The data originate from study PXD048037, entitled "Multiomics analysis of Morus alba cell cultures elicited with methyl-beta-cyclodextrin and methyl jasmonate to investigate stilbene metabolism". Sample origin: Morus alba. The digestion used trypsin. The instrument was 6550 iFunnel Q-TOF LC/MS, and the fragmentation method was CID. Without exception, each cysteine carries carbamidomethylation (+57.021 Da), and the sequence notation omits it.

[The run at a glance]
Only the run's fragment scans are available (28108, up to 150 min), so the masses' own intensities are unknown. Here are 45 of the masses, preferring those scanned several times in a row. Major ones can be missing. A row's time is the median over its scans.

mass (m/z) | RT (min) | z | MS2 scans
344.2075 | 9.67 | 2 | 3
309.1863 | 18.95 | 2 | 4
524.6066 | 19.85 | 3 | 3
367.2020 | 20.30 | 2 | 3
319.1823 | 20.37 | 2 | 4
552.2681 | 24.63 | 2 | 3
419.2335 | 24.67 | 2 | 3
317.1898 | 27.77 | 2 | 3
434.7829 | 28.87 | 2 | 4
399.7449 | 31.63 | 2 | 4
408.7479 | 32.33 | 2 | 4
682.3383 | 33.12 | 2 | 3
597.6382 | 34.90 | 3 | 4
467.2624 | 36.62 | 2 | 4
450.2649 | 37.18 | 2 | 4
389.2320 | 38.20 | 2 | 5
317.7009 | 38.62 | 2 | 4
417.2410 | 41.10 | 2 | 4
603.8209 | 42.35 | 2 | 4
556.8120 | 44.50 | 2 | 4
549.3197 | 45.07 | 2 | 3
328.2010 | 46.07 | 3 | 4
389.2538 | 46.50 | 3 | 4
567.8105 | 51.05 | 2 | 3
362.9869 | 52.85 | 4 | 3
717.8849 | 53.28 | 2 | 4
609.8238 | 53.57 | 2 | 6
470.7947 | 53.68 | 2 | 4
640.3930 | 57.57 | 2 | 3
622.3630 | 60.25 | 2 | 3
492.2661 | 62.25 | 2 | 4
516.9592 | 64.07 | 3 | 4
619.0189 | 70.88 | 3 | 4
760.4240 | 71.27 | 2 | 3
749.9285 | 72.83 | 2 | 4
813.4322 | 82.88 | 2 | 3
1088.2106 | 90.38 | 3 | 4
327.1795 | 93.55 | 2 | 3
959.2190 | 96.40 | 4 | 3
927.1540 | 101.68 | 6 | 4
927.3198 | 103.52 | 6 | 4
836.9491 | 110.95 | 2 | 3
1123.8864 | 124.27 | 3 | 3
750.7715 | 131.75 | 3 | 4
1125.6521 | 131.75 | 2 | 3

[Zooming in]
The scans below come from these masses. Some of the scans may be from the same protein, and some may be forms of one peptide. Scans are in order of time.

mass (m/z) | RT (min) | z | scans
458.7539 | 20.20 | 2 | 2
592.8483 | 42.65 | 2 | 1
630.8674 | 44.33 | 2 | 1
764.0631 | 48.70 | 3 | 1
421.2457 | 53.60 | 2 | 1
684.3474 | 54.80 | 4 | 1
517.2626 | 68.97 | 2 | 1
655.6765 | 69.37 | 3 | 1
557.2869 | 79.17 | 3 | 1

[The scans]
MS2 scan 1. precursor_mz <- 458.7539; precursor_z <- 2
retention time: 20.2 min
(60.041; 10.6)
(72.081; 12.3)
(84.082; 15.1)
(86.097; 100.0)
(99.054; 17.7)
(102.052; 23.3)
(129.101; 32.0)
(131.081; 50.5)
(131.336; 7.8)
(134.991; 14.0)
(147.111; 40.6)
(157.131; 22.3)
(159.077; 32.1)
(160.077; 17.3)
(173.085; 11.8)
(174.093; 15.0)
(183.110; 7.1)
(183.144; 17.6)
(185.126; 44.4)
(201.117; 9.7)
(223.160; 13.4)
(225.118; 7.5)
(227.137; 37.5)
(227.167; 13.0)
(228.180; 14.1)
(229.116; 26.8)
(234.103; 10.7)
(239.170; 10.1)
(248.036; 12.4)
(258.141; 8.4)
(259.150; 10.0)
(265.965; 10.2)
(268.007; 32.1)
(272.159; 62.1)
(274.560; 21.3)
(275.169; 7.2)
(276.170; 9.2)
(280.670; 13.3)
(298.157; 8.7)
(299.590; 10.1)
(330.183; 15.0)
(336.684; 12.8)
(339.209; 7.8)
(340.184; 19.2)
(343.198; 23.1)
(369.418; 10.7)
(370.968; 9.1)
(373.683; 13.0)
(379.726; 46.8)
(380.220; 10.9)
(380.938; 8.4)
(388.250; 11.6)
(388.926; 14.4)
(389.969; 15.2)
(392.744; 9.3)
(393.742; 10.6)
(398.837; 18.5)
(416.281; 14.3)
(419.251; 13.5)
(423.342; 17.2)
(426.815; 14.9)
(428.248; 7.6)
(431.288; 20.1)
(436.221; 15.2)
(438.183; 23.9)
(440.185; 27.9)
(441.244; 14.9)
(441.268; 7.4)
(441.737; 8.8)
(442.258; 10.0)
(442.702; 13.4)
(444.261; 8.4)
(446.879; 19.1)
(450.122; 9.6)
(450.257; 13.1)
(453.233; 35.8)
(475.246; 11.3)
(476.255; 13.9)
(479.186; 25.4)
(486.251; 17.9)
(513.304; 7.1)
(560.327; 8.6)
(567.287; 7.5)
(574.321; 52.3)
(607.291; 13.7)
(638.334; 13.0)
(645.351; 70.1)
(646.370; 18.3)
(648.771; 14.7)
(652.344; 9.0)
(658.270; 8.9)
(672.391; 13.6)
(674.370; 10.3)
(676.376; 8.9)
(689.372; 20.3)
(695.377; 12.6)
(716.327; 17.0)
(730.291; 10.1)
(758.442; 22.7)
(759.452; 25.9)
Identified fragments: 147.111 = y1 | 275.169 = y2 | 475.246 = y4 | 574.321 = y5 | 645.351 = y6 | 758.442 = y7 | 379.726 = y7++ | 159.077 = b2 | 272.159 = b3 | 343.198 = b4 | 442.258 = b5 | 513.304 = b6 | 129.101 = y1-H2O | 258.141 = y2-NH3 | 131.081 = a2 | 72.081 = V immonium | 84.082 = K-NH3 immonium | 86.097 = L/I immonium
Interpretation: SALAVAEQK
Estimated confidence: 0.90

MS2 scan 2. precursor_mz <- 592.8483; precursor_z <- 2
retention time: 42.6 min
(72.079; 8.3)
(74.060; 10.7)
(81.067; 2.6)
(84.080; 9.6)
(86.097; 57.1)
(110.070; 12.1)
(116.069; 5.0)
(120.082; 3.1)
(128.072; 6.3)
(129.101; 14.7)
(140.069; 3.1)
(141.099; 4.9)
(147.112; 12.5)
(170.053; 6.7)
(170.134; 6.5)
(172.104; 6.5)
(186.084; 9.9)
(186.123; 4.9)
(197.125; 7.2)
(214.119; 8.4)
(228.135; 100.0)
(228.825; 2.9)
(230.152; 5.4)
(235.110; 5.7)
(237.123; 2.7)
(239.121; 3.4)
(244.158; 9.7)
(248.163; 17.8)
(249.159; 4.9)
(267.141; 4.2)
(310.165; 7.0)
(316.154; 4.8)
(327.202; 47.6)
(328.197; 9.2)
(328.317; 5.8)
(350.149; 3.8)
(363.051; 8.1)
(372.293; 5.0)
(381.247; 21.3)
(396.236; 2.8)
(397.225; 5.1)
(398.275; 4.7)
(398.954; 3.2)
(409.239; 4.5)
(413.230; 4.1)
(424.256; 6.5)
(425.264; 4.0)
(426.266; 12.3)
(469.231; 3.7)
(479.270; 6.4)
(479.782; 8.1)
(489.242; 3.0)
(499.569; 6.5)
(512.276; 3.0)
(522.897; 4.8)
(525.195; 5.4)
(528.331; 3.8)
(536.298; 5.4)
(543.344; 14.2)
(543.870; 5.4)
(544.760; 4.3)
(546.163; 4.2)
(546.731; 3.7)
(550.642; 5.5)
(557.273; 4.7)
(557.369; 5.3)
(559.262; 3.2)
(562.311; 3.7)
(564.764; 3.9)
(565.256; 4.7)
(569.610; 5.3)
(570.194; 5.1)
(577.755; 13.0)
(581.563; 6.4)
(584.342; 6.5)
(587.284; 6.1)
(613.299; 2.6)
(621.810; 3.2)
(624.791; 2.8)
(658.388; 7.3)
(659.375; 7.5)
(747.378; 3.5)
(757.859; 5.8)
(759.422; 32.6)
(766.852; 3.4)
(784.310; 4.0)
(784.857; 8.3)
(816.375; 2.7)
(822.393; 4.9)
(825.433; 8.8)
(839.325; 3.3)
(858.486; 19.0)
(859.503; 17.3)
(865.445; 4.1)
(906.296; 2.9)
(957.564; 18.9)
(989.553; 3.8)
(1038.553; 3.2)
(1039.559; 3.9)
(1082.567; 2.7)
Identified fragments: 147.112 = y1 | 248.163 = y2 | 543.344 = y5 | 658.388 = y6 | 759.422 = y7 | 858.486 = y8 | 957.564 = y9 | 536.298 = y10++ | 228.135 = b2 | 327.202 = b3 | 426.266 = b4 | 129.101 = y1-H2O | 230.152 = y2-H2O | 409.239 = b4-NH3 | 398.275 = a4 | 584.342 = prec-NH3++ | 186.123 = internal NV-CO | 214.119 = internal NV | 72.079 = V immonium | 74.060 = T immonium | 84.080 = K-NH3 immonium | 86.097 = L/I immonium
Interpretation: INVVTDPVVTK
Estimated confidence: 0.99

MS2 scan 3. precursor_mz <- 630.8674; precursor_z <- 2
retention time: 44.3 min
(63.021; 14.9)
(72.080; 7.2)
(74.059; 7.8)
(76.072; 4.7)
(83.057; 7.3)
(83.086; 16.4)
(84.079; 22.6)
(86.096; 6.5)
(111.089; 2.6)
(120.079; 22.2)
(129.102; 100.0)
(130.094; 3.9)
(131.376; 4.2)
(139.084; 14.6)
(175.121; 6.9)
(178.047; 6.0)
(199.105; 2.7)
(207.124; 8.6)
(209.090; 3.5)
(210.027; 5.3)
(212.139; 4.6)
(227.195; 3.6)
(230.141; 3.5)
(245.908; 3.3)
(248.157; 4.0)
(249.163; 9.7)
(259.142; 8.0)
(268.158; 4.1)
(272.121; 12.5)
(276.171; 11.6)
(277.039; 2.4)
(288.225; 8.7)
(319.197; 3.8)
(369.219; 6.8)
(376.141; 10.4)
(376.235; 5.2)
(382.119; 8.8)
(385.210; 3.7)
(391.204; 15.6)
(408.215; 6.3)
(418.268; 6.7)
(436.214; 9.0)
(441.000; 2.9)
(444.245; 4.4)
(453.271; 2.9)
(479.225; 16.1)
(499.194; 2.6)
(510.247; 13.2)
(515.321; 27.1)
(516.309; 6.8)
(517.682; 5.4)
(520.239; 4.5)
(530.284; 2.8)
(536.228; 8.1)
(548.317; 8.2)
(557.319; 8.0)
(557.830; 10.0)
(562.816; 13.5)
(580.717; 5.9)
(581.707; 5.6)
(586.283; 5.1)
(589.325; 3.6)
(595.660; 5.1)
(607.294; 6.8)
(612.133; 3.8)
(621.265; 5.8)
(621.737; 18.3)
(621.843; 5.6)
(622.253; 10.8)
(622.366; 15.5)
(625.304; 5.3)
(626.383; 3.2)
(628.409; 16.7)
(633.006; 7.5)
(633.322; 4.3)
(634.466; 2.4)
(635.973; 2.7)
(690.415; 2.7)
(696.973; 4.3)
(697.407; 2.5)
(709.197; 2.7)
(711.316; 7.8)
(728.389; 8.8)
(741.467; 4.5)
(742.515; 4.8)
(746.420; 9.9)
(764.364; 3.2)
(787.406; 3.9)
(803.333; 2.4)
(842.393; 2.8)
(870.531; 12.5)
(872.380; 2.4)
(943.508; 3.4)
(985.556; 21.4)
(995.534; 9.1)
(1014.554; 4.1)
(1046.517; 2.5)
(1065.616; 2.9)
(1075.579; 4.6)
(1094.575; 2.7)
Identified fragments: 248.157 = y2 | 319.197 = y3 | 418.268 = y4 | 515.321 = y5 | 628.409 = y6 | 870.531 = y8 | 985.556 = y9 | 557.319 = y10++ | 276.171 = b2 | 391.204 = b3 | 520.239 = b4 | 633.322 = b5 | 746.420 = b6 | 129.102 = y1-H2O | 548.317 = y10-H2O++ | 259.142 = b2-NH3 | 728.389 = b6-H2O | 453.271 = internal EIIP | 72.080 = V immonium | 86.096 = L/I immonium | 120.079 = F immonium
Interpretation: FKDEIIPVATK
Estimated confidence: 0.99

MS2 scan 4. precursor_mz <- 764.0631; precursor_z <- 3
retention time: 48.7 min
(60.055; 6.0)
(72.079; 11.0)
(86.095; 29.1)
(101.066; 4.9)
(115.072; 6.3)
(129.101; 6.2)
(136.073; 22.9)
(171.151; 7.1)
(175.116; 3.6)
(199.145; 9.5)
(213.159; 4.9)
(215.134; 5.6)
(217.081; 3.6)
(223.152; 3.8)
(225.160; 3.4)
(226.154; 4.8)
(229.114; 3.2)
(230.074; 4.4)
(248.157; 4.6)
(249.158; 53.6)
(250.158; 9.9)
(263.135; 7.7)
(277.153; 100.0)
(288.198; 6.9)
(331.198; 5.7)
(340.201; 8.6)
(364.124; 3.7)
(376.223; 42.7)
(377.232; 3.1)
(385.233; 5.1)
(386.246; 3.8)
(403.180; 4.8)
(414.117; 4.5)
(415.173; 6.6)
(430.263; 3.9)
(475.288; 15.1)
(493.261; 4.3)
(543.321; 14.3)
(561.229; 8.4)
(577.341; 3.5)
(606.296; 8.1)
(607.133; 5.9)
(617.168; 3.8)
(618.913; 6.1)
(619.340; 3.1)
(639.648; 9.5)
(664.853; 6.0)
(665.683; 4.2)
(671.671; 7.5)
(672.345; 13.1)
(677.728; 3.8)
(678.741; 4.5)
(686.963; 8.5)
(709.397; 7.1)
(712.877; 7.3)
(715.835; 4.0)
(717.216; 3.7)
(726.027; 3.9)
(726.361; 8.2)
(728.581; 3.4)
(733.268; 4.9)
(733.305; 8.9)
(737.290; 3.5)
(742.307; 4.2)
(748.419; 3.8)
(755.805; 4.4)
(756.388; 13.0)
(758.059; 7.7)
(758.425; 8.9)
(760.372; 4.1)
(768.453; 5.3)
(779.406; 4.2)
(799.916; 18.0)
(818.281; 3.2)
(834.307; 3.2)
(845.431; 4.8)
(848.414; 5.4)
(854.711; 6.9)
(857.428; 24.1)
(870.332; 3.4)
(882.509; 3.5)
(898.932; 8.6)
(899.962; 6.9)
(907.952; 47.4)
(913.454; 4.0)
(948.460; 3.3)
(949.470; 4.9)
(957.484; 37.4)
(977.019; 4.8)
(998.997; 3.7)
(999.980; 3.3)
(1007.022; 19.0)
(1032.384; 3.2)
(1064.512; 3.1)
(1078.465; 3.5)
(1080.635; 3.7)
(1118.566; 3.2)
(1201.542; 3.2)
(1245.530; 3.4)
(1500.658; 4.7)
Identified fragments: 175.116 = y1 | 288.198 = y2 | 543.321 = y5 | 768.453 = y7 | 882.509 = y8 | 1080.635 = y10 | 712.877 = y13++ | 756.388 = y14++ | 799.916 = y15++ | 857.428 = y16++ | 907.952 = y17++ | 957.484 = y18++ | 1007.022 = y19++ | 726.027 = y20+++ | 277.153 = b2 | 376.223 = b3 | 475.288 = b4 | 848.414 = y16-H2O++ | 898.932 = y17-H2O++ | 948.460 = y18-H2O++ | 760.372 = b7-H2O | 913.454 = b17-H2O++ | 249.158 = a2 | 758.059 = prec-NH3+++ | 199.145 = internal VV | 217.081 = internal TD | 226.154 = internal PK | 230.074 = internal DN | 403.180 = internal VTDS | 72.079 = V immonium | 86.095 = L/I immonium | 136.073 = Y immonium | 726.361 = y20+++ 13C
Interpretation: IYVVTDSSDNDVVNPKPGTLR as its M+1 isotope
Estimated confidence: 0.99

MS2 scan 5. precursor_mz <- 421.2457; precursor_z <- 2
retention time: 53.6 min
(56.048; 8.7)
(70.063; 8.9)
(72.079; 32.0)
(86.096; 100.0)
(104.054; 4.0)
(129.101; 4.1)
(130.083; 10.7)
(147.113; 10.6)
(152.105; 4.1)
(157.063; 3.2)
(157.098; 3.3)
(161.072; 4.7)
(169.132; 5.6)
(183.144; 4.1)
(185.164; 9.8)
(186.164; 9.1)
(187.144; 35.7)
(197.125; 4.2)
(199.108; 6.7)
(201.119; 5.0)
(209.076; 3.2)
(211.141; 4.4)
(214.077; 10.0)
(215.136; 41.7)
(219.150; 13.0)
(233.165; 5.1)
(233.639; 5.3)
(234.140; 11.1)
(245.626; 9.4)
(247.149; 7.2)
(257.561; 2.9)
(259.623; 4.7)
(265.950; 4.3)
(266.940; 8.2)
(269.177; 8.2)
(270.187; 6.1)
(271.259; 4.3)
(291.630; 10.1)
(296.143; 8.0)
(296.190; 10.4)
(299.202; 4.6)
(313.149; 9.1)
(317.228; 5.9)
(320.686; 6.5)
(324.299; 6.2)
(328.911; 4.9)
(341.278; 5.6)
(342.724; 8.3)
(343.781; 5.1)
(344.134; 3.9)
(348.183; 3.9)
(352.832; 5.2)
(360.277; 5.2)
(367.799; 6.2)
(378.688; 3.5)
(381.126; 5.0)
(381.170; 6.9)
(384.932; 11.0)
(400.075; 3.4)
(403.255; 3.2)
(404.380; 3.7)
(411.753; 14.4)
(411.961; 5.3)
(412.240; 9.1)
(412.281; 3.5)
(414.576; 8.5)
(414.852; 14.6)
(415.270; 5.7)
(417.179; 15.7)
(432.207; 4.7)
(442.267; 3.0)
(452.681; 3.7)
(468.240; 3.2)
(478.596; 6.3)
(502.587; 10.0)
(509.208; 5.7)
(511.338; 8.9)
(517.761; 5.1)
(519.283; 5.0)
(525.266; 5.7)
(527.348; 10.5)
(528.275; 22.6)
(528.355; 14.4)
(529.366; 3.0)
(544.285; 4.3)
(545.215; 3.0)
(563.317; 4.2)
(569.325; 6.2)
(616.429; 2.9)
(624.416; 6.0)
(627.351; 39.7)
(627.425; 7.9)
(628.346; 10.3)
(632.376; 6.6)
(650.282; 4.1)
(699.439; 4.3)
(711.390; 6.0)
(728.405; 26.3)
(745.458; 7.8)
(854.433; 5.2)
Identified fragments: 147.113 = y1 | 528.275 = y4 | 627.351 = y5 | 728.405 = y6 | 215.136 = b2 | 129.101 = y1-H2O | 197.125 = b2-H2O | 187.144 = a2 | 412.240 = prec-H2O++ | 72.079 = V immonium | 86.096 = L/I immonium
Interpretation: LTVFFSK
Estimated confidence: 0.40

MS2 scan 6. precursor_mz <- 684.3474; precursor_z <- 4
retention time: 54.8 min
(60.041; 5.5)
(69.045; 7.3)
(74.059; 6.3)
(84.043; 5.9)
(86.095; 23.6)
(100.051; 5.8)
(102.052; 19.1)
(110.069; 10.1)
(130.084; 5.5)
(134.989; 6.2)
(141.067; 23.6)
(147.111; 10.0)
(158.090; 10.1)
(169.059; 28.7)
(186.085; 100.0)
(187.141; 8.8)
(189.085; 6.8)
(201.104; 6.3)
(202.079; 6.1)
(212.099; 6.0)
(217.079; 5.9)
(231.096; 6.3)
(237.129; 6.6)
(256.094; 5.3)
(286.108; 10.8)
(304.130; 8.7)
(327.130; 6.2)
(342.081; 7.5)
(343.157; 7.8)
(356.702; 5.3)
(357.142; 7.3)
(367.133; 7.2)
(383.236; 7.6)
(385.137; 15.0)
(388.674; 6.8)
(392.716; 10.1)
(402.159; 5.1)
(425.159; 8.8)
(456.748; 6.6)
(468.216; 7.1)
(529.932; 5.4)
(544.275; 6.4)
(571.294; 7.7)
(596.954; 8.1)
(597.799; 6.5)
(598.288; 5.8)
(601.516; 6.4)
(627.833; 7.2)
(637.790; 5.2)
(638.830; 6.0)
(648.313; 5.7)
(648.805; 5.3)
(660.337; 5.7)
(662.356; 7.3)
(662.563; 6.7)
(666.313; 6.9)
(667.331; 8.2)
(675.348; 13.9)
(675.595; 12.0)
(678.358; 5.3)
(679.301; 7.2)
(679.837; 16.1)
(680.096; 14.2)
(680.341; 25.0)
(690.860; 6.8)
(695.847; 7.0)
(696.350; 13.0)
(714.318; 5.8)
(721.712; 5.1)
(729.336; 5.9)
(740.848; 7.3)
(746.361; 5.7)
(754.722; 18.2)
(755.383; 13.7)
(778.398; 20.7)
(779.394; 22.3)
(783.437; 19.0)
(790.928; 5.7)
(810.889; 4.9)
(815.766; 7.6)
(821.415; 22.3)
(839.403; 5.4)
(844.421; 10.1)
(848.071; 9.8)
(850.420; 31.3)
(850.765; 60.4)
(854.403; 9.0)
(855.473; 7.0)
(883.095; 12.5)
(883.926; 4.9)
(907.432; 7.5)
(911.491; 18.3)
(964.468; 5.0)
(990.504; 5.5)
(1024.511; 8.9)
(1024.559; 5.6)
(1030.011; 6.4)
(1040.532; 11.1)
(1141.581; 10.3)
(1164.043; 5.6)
Identified fragments: 147.111 = y1 | 74.059 = y1++ | 383.236 = y3 | 356.702 = y6++ | 783.437 = y7 | 911.491 = y9 | 1040.532 = y10 | 1141.581 = y11 | 571.294 = y11++ | 627.833 = y12++ | 678.358 = y13++ | 1024.511 = y20++ | 754.722 = y22+++ | 778.398 = y23+++ | 821.415 = y24+++ | 850.420 = y25+++ | 186.085 = b2 | 402.159 = b4 | 740.848 = b15++ | 130.084 = y1-NH3 | 169.059 = b2-NH3 | 256.094 = b3-NH3 | 385.137 = b4-NH3 | 839.403 = b17-NH3++ | 158.090 = a2 | 679.837 = prec-H2O++++ | 189.085 = internal SE-CO | 217.079 = internal SE | 231.096 = internal TE | 84.043 = E-H2O immonium | 86.095 = L/I immonium | 110.069 = H immonium
Interpretation: ANSEATLGTYKGDATLTEGAAESLHVK
Estimated confidence: 0.75

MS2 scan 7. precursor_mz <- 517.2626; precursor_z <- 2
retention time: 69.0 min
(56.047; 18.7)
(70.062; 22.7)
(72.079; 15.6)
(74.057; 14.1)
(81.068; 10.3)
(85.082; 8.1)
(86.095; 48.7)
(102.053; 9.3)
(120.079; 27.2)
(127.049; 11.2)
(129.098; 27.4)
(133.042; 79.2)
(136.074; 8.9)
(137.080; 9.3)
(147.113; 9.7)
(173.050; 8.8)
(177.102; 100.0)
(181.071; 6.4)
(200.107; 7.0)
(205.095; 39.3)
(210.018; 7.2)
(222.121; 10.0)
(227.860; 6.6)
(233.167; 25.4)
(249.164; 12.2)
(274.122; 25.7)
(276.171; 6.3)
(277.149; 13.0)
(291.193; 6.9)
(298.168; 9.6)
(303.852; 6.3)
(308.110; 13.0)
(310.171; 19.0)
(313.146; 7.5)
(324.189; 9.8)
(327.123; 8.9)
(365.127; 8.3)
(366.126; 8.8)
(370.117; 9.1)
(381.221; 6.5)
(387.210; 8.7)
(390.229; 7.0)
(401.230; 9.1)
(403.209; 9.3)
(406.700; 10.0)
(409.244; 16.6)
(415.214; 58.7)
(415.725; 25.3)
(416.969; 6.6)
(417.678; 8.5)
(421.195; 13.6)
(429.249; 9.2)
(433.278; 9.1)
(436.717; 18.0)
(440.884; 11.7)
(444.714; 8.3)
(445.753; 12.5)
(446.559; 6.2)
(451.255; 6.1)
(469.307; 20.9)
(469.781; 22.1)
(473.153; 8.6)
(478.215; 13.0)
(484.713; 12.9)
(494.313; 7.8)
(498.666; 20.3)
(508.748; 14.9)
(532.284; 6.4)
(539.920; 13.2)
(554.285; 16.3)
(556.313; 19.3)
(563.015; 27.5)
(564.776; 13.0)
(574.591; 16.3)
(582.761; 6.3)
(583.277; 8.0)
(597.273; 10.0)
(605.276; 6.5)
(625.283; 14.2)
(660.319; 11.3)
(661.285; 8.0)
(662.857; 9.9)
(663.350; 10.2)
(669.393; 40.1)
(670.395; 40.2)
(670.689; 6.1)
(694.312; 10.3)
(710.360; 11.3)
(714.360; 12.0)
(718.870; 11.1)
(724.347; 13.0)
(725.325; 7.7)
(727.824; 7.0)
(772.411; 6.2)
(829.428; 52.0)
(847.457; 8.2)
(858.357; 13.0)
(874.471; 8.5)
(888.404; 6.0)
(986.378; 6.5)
Identified fragments: 147.113 = y1 | 310.171 = y2 | 409.244 = y3 | 556.313 = y4 | 669.393 = y5 | 829.428 = y6 | 415.214 = y6++ | 205.095 = b2 | 365.127 = b3 | 478.215 = b4 | 625.283 = b5 | 724.347 = b6 | 406.700 = y6-NH3++ | 177.102 = a2 | 508.748 = prec-NH3++ | 72.079 = V immonium | 86.095 = L/I immonium | 120.079 = F immonium | 133.042 = C(cam) immonium | 136.074 = Y immonium
Interpretation: GFCLFVYK
Estimated confidence: 0.99

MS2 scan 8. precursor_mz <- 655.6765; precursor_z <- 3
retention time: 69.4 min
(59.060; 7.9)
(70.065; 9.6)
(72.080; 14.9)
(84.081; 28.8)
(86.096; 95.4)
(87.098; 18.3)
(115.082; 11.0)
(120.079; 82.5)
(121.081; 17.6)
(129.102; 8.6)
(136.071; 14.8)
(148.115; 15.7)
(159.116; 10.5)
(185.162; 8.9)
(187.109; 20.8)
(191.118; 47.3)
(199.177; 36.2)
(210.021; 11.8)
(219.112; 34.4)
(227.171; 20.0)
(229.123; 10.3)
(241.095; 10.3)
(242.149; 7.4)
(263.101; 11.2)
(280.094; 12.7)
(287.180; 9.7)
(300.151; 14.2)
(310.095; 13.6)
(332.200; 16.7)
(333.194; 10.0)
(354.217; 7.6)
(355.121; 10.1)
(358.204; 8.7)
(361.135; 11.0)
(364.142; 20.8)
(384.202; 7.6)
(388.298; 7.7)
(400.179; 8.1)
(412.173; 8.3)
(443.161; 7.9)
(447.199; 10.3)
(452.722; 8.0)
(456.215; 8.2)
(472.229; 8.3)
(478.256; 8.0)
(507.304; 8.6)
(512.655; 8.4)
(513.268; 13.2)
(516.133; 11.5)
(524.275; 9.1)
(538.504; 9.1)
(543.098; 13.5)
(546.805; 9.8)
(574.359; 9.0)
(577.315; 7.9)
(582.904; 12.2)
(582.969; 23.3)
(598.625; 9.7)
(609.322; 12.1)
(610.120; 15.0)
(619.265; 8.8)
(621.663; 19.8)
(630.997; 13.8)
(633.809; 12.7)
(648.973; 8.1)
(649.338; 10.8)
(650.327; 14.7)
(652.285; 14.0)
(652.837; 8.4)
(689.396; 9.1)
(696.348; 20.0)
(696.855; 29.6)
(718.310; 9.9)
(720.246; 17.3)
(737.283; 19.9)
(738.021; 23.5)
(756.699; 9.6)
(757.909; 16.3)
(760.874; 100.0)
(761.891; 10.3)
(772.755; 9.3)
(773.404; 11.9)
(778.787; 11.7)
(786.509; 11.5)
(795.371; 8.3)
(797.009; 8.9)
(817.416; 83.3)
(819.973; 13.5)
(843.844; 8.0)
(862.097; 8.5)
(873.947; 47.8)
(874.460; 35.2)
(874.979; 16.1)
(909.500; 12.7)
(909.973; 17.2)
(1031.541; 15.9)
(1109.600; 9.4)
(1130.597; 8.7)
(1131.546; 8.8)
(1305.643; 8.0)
Identified fragments: 388.298 = y3 | 1031.541 = y9 | 1130.597 = y10 | 609.322 = y11++ | 652.837 = y12++ | 696.348 = y13++ | 760.874 = y14++ | 817.416 = y15++ | 873.947 = y16++ | 219.112 = b2 | 332.200 = b3 | 909.973 = b17++ | 129.102 = y1-H2O | 191.118 = a2 | 72.080 = V immonium | 84.081 = K-NH3 immonium | 86.096 = L/I immonium | 120.079 = F immonium | 87.098 = L/I immonium 13C | 121.081 = F immonium 13C | 696.855 = y13++ 13C
Interpretation: FALLESSSVDDDLANLKK
Estimated confidence: 0.99

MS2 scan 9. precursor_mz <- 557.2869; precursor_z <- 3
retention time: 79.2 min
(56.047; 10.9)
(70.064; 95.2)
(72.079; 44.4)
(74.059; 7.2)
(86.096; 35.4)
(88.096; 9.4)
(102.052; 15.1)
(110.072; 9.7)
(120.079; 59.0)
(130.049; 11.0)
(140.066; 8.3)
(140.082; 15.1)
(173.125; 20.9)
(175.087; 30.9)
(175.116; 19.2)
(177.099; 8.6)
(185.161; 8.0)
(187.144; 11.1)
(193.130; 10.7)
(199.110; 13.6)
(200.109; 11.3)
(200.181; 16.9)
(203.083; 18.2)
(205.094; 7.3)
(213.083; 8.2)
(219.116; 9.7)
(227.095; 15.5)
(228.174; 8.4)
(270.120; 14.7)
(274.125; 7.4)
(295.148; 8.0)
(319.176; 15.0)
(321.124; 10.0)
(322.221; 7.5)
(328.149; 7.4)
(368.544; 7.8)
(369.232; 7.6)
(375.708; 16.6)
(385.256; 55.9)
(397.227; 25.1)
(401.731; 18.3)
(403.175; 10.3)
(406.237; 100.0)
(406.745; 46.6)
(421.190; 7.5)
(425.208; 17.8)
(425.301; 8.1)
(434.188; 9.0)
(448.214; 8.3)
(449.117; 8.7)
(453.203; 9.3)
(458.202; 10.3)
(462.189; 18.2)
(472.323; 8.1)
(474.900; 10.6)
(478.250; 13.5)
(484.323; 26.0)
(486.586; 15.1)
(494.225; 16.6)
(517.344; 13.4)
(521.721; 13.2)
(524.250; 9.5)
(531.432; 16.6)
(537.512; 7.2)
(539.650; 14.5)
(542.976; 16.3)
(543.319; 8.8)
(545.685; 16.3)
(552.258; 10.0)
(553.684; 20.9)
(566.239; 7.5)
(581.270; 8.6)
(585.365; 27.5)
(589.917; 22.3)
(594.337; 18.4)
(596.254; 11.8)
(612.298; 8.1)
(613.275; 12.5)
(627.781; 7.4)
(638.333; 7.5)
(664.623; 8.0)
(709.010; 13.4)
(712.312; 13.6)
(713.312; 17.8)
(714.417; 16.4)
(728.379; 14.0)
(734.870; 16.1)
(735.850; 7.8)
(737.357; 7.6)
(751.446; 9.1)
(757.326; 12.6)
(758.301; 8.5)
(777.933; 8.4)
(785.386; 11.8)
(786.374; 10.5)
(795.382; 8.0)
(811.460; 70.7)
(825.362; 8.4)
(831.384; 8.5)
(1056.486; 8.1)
Identified fragments: 175.116 = y1 | 385.256 = y3 | 193.130 = y3++ | 484.323 = y4 | 585.365 = y5 | 714.417 = y6 | 811.460 = y7 | 406.237 = y7++ | 203.083 = b2 | 274.125 = b3 | 421.190 = b4 | 712.312 = b7 | 397.227 = y7-H2O++ | 403.175 = b4-H2O | 566.239 = b5-H2O | 175.087 = a2 | 328.149 = internal PET | 70.064 = P immonium | 72.079 = V immonium | 74.059 = T immonium | 86.096 = L/I immonium | 120.079 = F immonium
Interpretation: MAAFYAGFPETVPIR
Estimated confidence: 0.99

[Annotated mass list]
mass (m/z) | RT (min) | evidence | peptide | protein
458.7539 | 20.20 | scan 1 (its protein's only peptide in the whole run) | SALAVAEQK | Protein vip1 (W9RFG7) (rests on one peptide)
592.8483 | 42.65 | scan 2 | INVVTDPVVTK | Mitochondrial import inner membrane translocase subunit TIM44 (W9RRU8)
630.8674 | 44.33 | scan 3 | FKDEIIPVATK | acetyl-CoA C-acyltransferase (W9RJR4)
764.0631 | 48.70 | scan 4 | IYVVTDSSDNDVVNPKPGTLR as its M+1 isotope | Pectate lyase (W9RSL5)
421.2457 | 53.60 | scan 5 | LTVFFSK (only a guess) | Uncharacterized RNA-binding protein (W9S003), if the peptide is right
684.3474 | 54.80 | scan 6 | ANSEATLGTYKGDATLTEGAAESLHVK (uncertain) | -
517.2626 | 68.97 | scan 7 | GFCLFVYK | Uncharacterized RNA-binding protein (W9S003)
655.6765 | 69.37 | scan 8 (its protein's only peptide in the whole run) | FALLESSSVDDDLANLKK | Membrane-associated 30 kDa protein (W9QVB8) (rests on one peptide)
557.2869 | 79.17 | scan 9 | MAAFYAGFPETVPIR | acetyl-CoA C-acyltransferase (W9RJR4)

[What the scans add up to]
- Scans 3 and 9: 2 peptides of acetyl-CoA C-acyltransferase (L484_017921, W9RJR4, Morus notabilis). These scans cover residues 120-134 and 236-246 of its 464 residues.